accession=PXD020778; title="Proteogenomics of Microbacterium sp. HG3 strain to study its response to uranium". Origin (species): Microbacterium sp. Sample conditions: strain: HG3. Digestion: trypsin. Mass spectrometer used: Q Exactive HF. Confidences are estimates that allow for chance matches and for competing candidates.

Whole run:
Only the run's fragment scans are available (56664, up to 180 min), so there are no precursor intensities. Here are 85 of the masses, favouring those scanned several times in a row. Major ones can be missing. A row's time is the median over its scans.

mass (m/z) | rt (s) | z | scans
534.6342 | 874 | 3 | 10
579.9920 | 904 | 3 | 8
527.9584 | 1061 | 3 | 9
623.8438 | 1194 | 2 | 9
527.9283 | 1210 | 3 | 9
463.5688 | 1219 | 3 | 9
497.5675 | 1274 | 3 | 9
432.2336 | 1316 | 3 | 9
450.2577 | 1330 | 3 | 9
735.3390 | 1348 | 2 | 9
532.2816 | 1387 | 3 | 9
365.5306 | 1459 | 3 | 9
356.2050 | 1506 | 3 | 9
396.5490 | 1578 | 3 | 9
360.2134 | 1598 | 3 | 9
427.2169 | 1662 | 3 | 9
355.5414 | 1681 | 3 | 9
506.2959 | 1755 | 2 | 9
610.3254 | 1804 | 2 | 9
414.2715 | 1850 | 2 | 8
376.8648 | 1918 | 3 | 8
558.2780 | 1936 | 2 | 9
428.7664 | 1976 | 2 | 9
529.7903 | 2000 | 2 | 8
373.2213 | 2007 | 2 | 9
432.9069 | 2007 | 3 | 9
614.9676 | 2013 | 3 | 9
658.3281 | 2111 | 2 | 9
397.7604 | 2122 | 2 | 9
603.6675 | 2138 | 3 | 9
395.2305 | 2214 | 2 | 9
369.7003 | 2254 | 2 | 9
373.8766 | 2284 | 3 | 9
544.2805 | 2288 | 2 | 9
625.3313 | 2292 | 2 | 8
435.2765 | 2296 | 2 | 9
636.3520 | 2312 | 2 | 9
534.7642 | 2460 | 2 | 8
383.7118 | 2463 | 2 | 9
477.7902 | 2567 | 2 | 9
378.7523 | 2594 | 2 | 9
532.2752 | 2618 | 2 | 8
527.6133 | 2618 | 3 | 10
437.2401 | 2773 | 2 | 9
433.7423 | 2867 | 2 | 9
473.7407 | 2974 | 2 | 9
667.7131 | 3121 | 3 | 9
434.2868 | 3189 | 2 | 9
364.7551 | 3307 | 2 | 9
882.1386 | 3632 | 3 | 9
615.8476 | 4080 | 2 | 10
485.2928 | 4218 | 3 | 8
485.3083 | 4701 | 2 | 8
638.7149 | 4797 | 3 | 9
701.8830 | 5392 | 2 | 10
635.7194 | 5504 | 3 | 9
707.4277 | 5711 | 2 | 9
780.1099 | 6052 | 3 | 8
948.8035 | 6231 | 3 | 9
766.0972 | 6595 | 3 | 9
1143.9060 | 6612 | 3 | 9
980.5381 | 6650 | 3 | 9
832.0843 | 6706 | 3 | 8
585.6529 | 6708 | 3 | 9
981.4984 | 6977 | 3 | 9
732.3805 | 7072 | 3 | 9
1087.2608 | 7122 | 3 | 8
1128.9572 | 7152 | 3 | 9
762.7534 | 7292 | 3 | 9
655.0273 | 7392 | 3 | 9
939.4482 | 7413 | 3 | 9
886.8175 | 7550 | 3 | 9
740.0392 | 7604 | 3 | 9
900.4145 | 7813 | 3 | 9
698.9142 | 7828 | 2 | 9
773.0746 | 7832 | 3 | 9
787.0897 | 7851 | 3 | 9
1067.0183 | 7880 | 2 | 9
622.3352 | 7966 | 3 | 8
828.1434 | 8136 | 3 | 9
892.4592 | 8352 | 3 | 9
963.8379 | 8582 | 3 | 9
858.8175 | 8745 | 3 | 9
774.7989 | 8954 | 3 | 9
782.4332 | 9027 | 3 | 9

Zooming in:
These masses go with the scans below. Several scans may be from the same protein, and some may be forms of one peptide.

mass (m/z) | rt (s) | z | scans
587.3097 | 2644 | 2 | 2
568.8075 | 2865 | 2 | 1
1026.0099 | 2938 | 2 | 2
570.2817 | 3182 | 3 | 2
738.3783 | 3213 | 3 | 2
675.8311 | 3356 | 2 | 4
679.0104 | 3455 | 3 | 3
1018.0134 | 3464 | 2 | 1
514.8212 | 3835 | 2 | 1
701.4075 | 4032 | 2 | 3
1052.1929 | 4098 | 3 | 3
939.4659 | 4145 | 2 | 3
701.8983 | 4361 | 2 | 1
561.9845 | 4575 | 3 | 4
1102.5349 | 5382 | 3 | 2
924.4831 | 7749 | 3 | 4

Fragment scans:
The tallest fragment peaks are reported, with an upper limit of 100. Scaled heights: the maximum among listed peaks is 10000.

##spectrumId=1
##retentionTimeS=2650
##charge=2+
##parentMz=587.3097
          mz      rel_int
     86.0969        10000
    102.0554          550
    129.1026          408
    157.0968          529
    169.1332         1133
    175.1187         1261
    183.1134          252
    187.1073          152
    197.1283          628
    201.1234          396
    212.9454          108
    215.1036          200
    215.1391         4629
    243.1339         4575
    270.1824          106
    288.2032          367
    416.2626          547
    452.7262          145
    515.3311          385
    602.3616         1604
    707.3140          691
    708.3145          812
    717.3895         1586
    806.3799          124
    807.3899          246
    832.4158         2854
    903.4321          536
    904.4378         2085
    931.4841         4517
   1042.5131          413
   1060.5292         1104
Matched peaks: y1 +R (175.1187), y2 +L (288.2032), y3 +Q (416.2626), y4 +V (515.3311), y5 +S (602.3616), y6 +D (717.3895), y7 +D (832.4158), y8 +V (931.4841), y9 +E (1060.5292), b2 +IE (243.1339), y9-H2O (1042.5131), a2 (215.1391), int. SV (187.1073), int. VD (215.1036), immonium L/I (86.0969), immonium E (102.0554)
Best candidate: IEVDDSVQLR
ID confidence: 99%
From: Translation initiation factor IF-2 (infB, A0AAJ5SH03, Microbacterium maritypicum)

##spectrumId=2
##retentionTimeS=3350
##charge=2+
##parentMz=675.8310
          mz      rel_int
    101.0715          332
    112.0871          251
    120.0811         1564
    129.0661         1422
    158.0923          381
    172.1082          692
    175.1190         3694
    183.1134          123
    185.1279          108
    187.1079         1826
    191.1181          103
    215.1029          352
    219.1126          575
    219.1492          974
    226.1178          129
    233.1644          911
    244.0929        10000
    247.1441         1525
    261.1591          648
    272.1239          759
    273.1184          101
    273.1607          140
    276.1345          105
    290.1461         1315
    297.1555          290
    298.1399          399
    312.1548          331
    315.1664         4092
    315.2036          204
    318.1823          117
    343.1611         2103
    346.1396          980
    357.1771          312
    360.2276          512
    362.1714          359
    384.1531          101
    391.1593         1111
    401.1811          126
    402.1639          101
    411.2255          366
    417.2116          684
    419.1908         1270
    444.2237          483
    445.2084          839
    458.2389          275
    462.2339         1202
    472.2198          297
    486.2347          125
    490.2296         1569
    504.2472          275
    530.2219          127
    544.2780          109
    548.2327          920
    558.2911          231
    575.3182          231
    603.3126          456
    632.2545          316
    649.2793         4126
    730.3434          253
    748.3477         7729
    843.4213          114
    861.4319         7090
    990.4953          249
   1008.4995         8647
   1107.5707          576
Matched peaks: y1 +R (175.1190), y2 +D (290.1461), y3 +E (419.1908), y4 +E (548.2327), y5 +T (649.2793), y6 +V (748.3477), y7 +I (861.4319), y8 +F (1008.4995), y9 +V (1107.5707), b2 +AG (129.0661), b3 +D (244.0929), b4 +V (343.1611), b5 +F (490.2296), b6 +I (603.3126), y1-NH3 (158.0923), y2-NH3 (273.1184), y3-H2O (401.1811), y3-NH3 (402.1639), y4-H2O (530.2219), y5-NH3 (632.2545), y6-H2O (730.3434), y7-H2O (843.4213), y8-H2O (990.4953), b5-H2O (472.2198), a2 (101.0715), a4 (315.1664), a5 (462.2339), a6 (575.3182), int. DV-CO (187.1079), int. DV (215.1029), int. VF-CO (219.1492), int. FI-CO (233.1644), int. VF (247.1441), int. FI (261.1591), int. GDV (272.1239), int. VFI (360.2276), int. DVF (362.1714), immonium R-NH3 (112.0871), immonium F (120.0811)
Best candidate: AGDVFIVTEEDR
ID confidence: 99%
From: Translation initiation factor IF-2 (infB, A0AAJ5SH03, Microbacterium maritypicum)

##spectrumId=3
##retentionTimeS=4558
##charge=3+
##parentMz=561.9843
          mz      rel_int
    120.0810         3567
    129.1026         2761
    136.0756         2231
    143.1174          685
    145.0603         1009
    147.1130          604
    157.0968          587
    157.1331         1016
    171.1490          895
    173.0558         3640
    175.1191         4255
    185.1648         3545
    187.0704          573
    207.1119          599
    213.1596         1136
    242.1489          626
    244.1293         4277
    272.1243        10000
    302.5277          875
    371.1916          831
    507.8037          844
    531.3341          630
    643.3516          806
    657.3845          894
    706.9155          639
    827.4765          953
Matched peaks: y1 +R (175.1191), y4 +SLR (531.3341), y9 2+ (507.8037), y12 2+ +LAD (657.3845), y13 2+ +V (706.9155), b2 +DG (173.0558), b3 +V (272.1243), b4 +V (371.1916), y5-NH3 (643.3516), y7-NH3 (827.4765), a2 (145.0603), a3 (244.1293), int. GV-CO (129.1026), int. GV (157.0968), int. VL-CO (185.1648), int. AD (187.0704), int. VL (213.1596), int. GLA (242.1489)
Best candidate: DGVVLADGLAIESLRR
ID confidence: 45%
Could also be: DGVVIADGLAIESLRR (prob. 45%)
Leucine and isoleucine cannot be told apart here.
From: Translation initiation factor IF-2 (infB, A0AAJ5SH03, Microbacterium maritypicum)

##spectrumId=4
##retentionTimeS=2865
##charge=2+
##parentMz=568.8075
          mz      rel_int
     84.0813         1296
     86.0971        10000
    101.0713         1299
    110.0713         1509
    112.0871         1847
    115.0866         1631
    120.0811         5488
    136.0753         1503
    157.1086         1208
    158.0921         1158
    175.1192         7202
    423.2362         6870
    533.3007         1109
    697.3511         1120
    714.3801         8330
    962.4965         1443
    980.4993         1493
Matched peaks: y1 +R (175.1192), y3 +FT (423.2362), y8 (980.4993), b6 (714.3801), b8 +FT (962.4965), y1-H2O (157.1086), y1-NH3 (158.0921), b6-NH3 (697.3511), immonium L/I (86.0971), immonium R-NH3 (112.0871), immonium F (120.0811)
Best candidate: RISLEDFTR
ID confidence: 90%
From: Translation initiation factor IF-2 (infB, A0AAJ5SH03, Microbacterium maritypicum)

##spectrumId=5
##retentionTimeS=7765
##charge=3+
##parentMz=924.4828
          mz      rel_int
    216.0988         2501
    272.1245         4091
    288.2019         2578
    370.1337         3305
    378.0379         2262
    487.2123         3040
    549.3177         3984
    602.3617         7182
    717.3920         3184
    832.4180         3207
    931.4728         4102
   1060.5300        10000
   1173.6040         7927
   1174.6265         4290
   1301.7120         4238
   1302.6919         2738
Compared with scan 1, this peptide measures about 1597.82 Da heavier. Recurring here: that scan's y2, y5, y6, y7, y8 and y9.
Matched peaks: y2 +LR (288.2019), y5 +SVQ (602.3617), y6 +D (717.3920), y7 +D (832.4180), y8 +V (931.4728), y9 +E (1060.5300), y10 +I (1173.6040), y11 +K (1301.7120), b3 +GDV (272.1245), b6 +SGA (487.2123), int. SGA (216.0988)
Best candidate: GDVSGAVEALEESLLKIEVDDSVQLR
ID confidence: 90%
From: Translation initiation factor IF-2 (infB, A0AAJ5SH03, Microbacterium maritypicum)

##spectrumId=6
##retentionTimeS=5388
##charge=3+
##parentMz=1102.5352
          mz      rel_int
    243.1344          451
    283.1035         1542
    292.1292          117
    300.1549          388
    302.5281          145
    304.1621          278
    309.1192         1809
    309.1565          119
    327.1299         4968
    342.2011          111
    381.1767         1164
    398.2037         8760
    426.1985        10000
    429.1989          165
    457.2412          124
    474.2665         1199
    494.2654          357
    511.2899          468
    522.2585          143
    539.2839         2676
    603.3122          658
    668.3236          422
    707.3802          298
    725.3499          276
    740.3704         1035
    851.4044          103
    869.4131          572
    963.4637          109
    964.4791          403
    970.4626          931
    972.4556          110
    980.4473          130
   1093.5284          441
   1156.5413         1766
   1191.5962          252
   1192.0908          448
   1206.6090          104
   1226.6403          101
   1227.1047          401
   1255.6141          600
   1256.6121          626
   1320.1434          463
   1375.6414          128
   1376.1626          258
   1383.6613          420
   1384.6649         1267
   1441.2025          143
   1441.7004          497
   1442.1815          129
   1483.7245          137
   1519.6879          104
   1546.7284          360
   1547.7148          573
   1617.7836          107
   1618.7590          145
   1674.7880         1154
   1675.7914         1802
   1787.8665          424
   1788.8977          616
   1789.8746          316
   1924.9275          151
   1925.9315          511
Matched peaks: y2 +ER (304.1621), y4 +GI (474.2665), y5 +E (603.3122), y6 +H (740.3704), y7 +E (869.4131), y8 +T (970.4626), y9 +W (1156.5413), y10 +V (1255.6141), y11 +Q (1383.6613), y12 +Y (1546.7284), y13 +A (1617.7836), y14 +G (1674.7880), y15 +I (1787.8665), y16 +H (1924.9275), b3 +(pyro)-QTN (327.1299), b4 +V (426.1985), b5 +I (539.2839), b6 +E (668.3236), b7 +G (725.3499), y4-NH3 (457.2412), y7-H2O (851.4044), y25-NH3 2+ (1375.6414), b3-H2O (309.1192), b5-NH3 (522.2585), a4 (398.2037), a5 (511.2899), int. IE (243.1344), int. YQ (292.1292), int. IEG (300.1549), int. VIE (342.2011), int. IEGE (429.1989), y10 iso1 (1256.6121), y14 iso1 (1675.7914)
Best candidate: (pyro)-QTNVIEGEAGGITQHIGAYQVWTEHEGIER
ID confidence: 99%
From: Translation initiation factor IF-2 (infB, A0AAJ5SH03, Microbacterium maritypicum)

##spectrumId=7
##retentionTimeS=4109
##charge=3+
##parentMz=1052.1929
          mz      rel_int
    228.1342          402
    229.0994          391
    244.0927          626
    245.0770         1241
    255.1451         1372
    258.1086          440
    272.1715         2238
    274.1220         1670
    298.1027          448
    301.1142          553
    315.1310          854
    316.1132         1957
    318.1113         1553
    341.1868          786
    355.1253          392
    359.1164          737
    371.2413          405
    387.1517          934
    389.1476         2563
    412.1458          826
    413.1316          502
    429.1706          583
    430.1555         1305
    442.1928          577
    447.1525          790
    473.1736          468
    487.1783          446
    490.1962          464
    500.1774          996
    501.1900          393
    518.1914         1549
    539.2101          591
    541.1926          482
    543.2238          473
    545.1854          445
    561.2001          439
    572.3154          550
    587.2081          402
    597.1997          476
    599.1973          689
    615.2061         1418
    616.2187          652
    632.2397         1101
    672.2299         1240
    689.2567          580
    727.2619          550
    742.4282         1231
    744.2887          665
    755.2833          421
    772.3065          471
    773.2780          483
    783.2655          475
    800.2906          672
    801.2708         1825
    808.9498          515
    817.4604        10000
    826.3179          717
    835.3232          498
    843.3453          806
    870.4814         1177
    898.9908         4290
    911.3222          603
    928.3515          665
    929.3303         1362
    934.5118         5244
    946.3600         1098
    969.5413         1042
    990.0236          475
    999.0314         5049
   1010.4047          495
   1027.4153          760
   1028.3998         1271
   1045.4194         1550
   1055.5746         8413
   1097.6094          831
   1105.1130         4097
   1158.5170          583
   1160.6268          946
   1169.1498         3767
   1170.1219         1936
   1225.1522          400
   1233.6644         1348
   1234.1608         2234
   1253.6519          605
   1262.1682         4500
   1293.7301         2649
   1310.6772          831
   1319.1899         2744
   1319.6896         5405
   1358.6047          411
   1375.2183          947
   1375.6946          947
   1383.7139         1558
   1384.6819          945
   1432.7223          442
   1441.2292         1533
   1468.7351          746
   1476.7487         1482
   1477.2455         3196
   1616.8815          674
Matched peaks: y2 +PR (272.1715), y3 +V (371.2413), y5 +NS (572.3154), y7 +GL (742.4282), y8 +Q (870.4814), y9 +V (969.5413), y10 +Q (1097.6094), y12 +PV (1293.7301), y15 2+ +PSR (817.4604), y16 2+ +Y (898.9908), y17 2+ +A (934.5118), y18 2+ +E (999.0314), y19 2+ +L (1055.5746), y20 2+ +V (1105.1130), y21 2+ +Q (1169.1498), y22 2+ +E (1233.6644), y23 2+ +G (1262.1682), y24 2+ +N (1319.1899), y25 2+ +E (1383.7139), y26 2+ +D (1441.2292), y27 2+ +A (1476.7487), b3 +AMA (274.1220), b4 +D (389.1476), b5 +E (518.1914), b6 +N (632.2397), b7 +G (689.2567), b9 +EQ (946.3600), b10 +V (1045.4194), b11 +L (1158.5170), b13 +EA (1358.6047), y2-NH3 (255.1451), y15-NH3 (1616.8815), y15-NH3 2+ (808.9498), y18-H2O 2+ (990.0236), y21-NH3 2+ (1160.6268), y22-NH3 2+ (1225.1522), y23-NH3 2+ (1253.6519), y24-NH3 2+ (1310.6772), y26-NH3 2+ (1432.7223), b5-H2O (500.1774), b6-NH3 (615.2061), b7-NH3 (672.2299), b8-H2O (800.2906), b8-NH3 (801.2708), b9-H2O (928.3515), b9-NH3 (929.3303), b10-H2O (1027.4153), b10-NH3 (1028.3998), a5 (490.1962), int. QV (228.1342), int. EN (244.0927), int. DE (245.0770), int. EQ (258.1086), int. ADE-H2O (298.1027), int. ENG (301.1142), int. GEQ (315.1310), int. ADE (316.1132), int. MAD (318.1113), int. NGEQ (429.1706), int. ADEN (430.1555), int. MADE (447.1525), y22 2+ iso1 (1234.1608), y24 2+ iso1 (1319.6896), y27 2+ iso1 (1477.2455)
Best candidate: AMADENGEQVLEAYPSRPVQVQGLNSVPR
ID confidence: 99%
From: Translation initiation factor IF-2 (infB, A0AAJ5SH03, Microbacterium maritypicum)

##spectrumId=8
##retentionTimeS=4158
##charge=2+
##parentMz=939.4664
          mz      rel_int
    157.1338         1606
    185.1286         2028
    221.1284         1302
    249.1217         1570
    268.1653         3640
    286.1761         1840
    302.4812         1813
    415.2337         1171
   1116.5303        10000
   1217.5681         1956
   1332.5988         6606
Matched peaks: y10 (1116.5303), y11 +T (1217.5681), y12 +D (1332.5988), b2 +AI (185.1286), b3 +T (286.1761), b3-H2O (268.1653), b4-H2O (415.2337), a2 (157.1338), int. TF-CO (221.1284), int. TF (249.1217)
Best candidate: AITFIDTPGHEAFTAMR
ID confidence: 90%
From: Translation initiation factor IF-2 (infB, A0AAJ5SH03, Microbacterium maritypicum)

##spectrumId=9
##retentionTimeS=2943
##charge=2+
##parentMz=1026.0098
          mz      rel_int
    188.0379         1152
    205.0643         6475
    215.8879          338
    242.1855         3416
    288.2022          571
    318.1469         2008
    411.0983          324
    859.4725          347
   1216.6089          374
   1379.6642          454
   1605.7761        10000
Matched peaks: y2 +IR (288.2022), y8 (859.4725), y11 +EEV (1216.6089), y12 +Y (1379.6642), y14 +PE (1605.7761), b2 +GM(ox) (205.0643), b3 +L (318.1469), int. LK (242.1855)
Best candidate: GM(ox)LKPEYEEVQSGVAEIR
ID confidence: 90%
From: Translation initiation factor IF-2 (infB, A0AAJ5SH03, Microbacterium maritypicum)

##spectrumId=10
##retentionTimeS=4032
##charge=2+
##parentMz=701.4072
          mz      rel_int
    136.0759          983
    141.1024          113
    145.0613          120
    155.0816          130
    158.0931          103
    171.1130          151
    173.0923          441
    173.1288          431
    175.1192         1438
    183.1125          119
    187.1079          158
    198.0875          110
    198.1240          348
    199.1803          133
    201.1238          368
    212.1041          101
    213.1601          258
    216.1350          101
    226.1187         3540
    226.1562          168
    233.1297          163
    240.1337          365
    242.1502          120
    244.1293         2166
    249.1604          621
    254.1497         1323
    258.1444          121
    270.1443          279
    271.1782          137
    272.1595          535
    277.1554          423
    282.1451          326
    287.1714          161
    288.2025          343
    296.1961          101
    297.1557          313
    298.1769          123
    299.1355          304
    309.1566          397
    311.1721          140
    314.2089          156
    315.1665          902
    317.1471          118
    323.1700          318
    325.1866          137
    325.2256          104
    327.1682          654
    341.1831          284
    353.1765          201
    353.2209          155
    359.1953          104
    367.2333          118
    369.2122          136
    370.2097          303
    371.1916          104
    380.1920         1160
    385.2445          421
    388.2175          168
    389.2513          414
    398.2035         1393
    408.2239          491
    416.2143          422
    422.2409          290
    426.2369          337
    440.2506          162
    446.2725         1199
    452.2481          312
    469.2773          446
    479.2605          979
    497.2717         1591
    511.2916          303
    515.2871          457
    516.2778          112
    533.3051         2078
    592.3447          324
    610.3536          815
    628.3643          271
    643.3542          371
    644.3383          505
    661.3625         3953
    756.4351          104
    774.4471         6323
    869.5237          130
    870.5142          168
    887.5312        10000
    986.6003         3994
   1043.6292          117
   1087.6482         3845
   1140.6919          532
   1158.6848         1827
Matched peaks: y1 +R (175.1192), y2 +L (288.2025), y3 +T (389.2513), y4 +G (446.2725), y5 +S (533.3051), y6 +Q (661.3625), y7 +I (774.4471), y8 +L (887.5312), y9 +V (986.6003), y10 +T (1087.6482), y11 +A (1158.6848), b2 +GS (145.0613), b3 +V (244.1293), b4 +A (315.1665), b5 +T (416.2143), b6 +V (515.2871), b7 +L (628.3643), y1-NH3 (158.0931), y2-NH3 (271.1782), y5-NH3 (516.2778), y6-H2O (643.3542), y6-NH3 (644.3383), y7-H2O (756.4351), b3-H2O (226.1187), b4-H2O (297.1557), b5-H2O (398.2035), b6-H2O (497.2717), b7-H2O (610.3536), a3 (216.1350), a4 (287.1714), a5 (388.2175), int. AT-H2O (155.0816), int. VA (171.1130), int. AT (173.0923), int. TV-CO (173.1288), int. TV-H2O (183.1125), int. SV (187.1079), int. TV (201.1238), int. VL (213.1601), int. SVA-H2O (240.1337), int. IQ (242.1502), int. VAT-H2O (254.1497), int. SVA (258.1444), int. VAT (272.1595), int. TVL-H2O (296.1961), int. TVL (314.2089), int. SVAT (359.1953), int. ATVL (385.2445)
Best candidate: GSVATVLIQSGTLR
ID confidence: 99%
From: Translation initiation factor IF-2 (infB, A0AAJ5SH03, Microbacterium maritypicum)

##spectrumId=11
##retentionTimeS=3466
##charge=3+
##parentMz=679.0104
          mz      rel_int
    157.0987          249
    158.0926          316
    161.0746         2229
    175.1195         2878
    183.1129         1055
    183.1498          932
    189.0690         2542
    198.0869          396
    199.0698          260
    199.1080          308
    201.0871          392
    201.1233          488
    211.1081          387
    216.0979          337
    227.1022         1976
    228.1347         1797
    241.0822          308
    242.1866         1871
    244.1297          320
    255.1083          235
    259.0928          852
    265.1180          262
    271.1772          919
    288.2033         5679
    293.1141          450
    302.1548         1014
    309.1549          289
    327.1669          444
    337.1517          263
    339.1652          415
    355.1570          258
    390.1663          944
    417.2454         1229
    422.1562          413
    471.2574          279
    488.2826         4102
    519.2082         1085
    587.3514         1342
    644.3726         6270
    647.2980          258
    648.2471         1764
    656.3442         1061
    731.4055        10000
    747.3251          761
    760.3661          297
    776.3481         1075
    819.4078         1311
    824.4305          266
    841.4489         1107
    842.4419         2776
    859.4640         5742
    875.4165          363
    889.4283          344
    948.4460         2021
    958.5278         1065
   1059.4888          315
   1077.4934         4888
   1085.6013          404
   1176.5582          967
Relative to scan 9, this peptide measures about 16.00 Da lighter. The peaks in common include that scan's y2 and y8. Shifted by that mass: that scan's b2 to 189.0690, b3 to 302.1548.
Matched peaks: y1 +R (175.1195), y2 +I (288.2033), y3 +E (417.2454), y4 +A (488.2826), y5 +V (587.3514), y6 +G (644.3726), y7 +S (731.4055), y8 +Q (859.4640), y9 +V (958.5278), b2 +GM (189.0690), b3 +L (302.1548), b6 +KPE (656.3442), b7 +Y (819.4078), b8 +E (948.4460), b9 +E (1077.4934), b10 +V (1176.5582), y1-NH3 (158.0926), y2-NH3 (271.1772), y4-NH3 (471.2574), y8-H2O (841.4489), y8-NH3 (842.4419), b9-H2O (1059.4888), a2 (161.0746), int. GV (157.0987), int. QS-H2O (198.0869), int. PE-CO (199.1080), int. AE (201.0871), int. QS (216.0979), int. PE (227.1022), int. VQ (228.1347), int. EE-H2O (241.0822), int. LK (242.1866), int. SGV (244.1297), int. EE (259.0928), int. EY-CO (265.1180), int. EY (293.1141), int. PEY (390.1663), int. EYE (422.1562), int. PEYE (519.2082), int. PEYEE (648.2471), int. PEYEEV (747.3251)
Best candidate: GMLKPEYEEVQSGVAEIR
ID confidence: 99%
From: Translation initiation factor IF-2 (infB, A0AAJ5SH03, Microbacterium maritypicum)

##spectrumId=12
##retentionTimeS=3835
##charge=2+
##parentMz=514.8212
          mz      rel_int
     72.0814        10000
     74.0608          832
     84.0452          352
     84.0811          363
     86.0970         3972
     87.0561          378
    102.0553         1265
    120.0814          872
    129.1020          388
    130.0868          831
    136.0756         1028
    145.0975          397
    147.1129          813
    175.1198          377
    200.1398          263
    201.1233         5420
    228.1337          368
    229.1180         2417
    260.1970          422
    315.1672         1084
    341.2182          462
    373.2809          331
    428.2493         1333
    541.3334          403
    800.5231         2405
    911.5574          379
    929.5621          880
Matched peaks: y1 +K (147.1129), y2 +I (260.1970), y3 +I (373.2809), y7 (800.5231), y8 +E (929.5621), b2 +VE (229.1180), y1-H2O (129.1020), y1-NH3 (130.0868), y8-H2O (911.5574), a2 (201.1233), int. LN-CO (200.1398), int. LN (228.1337), int. SLN (315.1672), int. LNL (341.2182), int. SLNL (428.2493), immonium V (72.0814), immonium E-H2O (84.0452), immonium K-NH3 (84.0811), immonium L/I (86.0970), immonium N (87.0561), immonium E (102.0553)
Best candidate: VESLNLIIK
ID confidence: 99%
From: Translation initiation factor IF-2 (infB, A0AAJ5SH03, Microbacterium maritypicum)

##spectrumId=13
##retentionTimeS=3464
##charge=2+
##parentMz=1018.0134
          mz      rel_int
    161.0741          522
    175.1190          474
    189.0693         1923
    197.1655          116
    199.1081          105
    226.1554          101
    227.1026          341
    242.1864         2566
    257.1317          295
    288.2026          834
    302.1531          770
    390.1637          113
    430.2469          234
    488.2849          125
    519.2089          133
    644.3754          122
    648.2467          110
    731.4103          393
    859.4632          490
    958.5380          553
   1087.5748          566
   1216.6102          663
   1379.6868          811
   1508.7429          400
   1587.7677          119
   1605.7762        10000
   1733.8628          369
Same neutral mass as scan 11, at another charge and at about the same time. Shared peaks include that scan's b3, y1, y2, y4, y6, y7, y8 and y9.
Matched peaks: y1 +R (175.1190), y2 +I (288.2026), y4 +AE (488.2849), y6 +GV (644.3754), y7 +S (731.4103), y8 +Q (859.4632), y9 +V (958.5380), y10 +E (1087.5748), y11 +E (1216.6102), y12 +Y (1379.6868), y13 +E (1508.7429), y14 +P (1605.7762), y15 +K (1733.8628), b2 +GM (189.0693), b3 +L (302.1531), b4 +K (430.2469), y14-H2O (1587.7677), a2 (161.0741), int. PE-CO (199.1081), int. KP (226.1554), int. PE (227.1026), int. LK (242.1864), int. PEY (390.1637), int. PEYE (519.2089), int. PEYEE (648.2467)
Best candidate: GMLKPEYEEVQSGVAEIR
ID confidence: 99%
From: Translation initiation factor IF-2 (infB, A0AAJ5SH03, Microbacterium maritypicum)

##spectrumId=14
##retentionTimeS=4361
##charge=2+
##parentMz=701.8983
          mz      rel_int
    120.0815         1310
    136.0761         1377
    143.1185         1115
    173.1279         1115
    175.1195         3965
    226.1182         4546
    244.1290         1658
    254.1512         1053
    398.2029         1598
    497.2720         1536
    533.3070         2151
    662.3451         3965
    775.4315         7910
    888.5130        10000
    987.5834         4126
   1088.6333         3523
Against scan 10, the neutral mass is about 0.98 Da heavier. Recurring here: scan 10's b3, y1 and y5. Moved by the same mass: that scan's y6 to 662.3451, y7 to 775.4315, y8 to 888.5130, y9 to 987.5834, y10 to 1088.6333.
Matched peaks: y1 +R (175.1195), y5 (533.3070), y6 +Q(deam) (662.3451), y7 +I (775.4315), y8 +L (888.5130), y9 +V (987.5834), y10 +T (1088.6333), b3 +GSV (244.1290), b3-H2O (226.1182), b5-H2O (398.2029), b6-H2O (497.2720)
Best candidate: GSVATVLIQ(deam)SGTLR
ID confidence: 99%
From: Translation initiation factor IF-2 (infB, A0AAJ5SH03, Microbacterium maritypicum)

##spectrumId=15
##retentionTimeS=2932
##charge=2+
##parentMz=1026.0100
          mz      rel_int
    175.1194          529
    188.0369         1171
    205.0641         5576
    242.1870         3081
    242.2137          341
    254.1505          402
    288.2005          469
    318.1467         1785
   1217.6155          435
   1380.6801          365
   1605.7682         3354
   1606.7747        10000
The same precursor as scan 9 and at about the same time. Shared peaks include that scan's b2, b3, y2 and y14.
Matched peaks: y1 +R (175.1194), y2 +I (288.2005), y14 (1605.7682), b2 +GM(ox) (205.0641), b3 +L (318.1467), b3-CH4SO (254.1505), int. LK (242.1870)
Best candidate: GM(ox)LKPEYEEVQSGVAEIR
ID confidence: 90%
From: Translation initiation factor IF-2 (infB, A0AAJ5SH03, Microbacterium maritypicum)

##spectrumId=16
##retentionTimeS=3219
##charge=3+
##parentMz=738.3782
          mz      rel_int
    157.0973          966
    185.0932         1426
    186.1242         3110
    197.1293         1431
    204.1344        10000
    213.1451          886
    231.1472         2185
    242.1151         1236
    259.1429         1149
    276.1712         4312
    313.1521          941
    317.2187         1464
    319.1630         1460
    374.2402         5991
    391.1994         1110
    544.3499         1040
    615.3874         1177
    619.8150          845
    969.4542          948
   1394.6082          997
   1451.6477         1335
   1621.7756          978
Matched peaks: y2 +GK (204.1344), y3 +L (317.2187), y4 +G (374.2402), y6 +GI (544.3499), y7 +A (615.3874), b2 +FK (276.1712), b3 +D (391.1994), y2-H2O (186.1242), b2-NH3 (259.1429)
Best candidate: FKDDVTEVRTDYEAGIGLGK
ID confidence: 90%
From: Translation initiation factor IF-2 (infB, A0AAJ5SH03, Microbacterium maritypicum)

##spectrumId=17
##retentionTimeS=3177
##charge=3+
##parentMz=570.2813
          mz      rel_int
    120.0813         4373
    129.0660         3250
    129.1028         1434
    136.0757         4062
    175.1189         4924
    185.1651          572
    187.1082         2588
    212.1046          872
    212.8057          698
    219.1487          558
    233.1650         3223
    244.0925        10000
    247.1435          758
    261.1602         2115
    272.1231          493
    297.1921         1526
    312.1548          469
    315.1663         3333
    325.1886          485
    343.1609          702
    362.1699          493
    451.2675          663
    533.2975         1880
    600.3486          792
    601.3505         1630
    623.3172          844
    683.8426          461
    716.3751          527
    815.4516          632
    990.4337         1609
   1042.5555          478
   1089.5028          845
Against scan 2, this peptide measures about 358.17 Da heavier. Shared peaks include scan 2's b2, b3, b4 and y1.
Matched peaks: y1 +R (175.1189), y4 +RMA (533.2975), y11 2+ (683.8426), b2 +AG (129.0660), b3 +D (244.0925), b4 +V (343.1609), y8-NH3 (990.4337), y9-NH3 (1089.5028), a4 (315.1663), int. VF-CO (219.1487), int. FI-CO (233.1650), int. VF (247.1435), int. FI (261.1602), int. GDV (272.1231), int. DVF (362.1699), immonium F (120.0813)
Best candidate: AGDVFIVTEEDRMAR
ID confidence: 90%
From: Translation initiation factor IF-2 (infB, A0AAJ5SH03, Microbacterium maritypicum)

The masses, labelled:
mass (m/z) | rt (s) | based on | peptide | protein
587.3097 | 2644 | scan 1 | IEVDDSVQLR | infB
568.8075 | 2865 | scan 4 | RISLEDFTR | infB
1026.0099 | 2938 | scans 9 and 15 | GM(ox)LKPEYEEVQSGVAEIR | infB
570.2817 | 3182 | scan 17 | AGDVFIVTEEDRMAR | infB
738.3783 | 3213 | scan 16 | FKDDVTEVRTDYEAGIGLGK | infB
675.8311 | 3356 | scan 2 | AGDVFIVTEEDR | infB
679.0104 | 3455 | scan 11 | GMLKPEYEEVQSGVAEIR | infB
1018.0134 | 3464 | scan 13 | GMLKPEYEEVQSGVAEIR | infB
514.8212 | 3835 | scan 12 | VESLNLIIK | infB
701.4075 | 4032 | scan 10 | GSVATVLIQSGTLR | infB
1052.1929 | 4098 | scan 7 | AMADENGEQVLEAYPSRPVQVQGLNSVPR | infB
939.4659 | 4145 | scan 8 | AITFIDTPGHEAFTAMR | infB
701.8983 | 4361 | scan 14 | GSVATVLIQ(deam)SGTLR | infB
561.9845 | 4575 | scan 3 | DGVVLADGLAIESLRR (I or L uncertain) | infB
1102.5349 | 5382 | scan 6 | (pyro)-QTNVIEGEAGGITQHIGAYQVWTEHEGIER | infB
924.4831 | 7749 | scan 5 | GDVSGAVEALEESLLKIEVDDSVQLR | infB

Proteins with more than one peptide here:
- Scans 1, 2, 3, 4, 5, 6, 7, 8, 9, 10, 11, 12, 13, 14, 15, 16 and 17: 13 peptides of Translation initiation factor IF-2 (infB, A0AAJ5SH03, Microbacterium maritypicum). These scans cover residues 436-482, 607-620, 636-679, 700-708, 715-749, 814-831 and 863-898 of its 919 residues.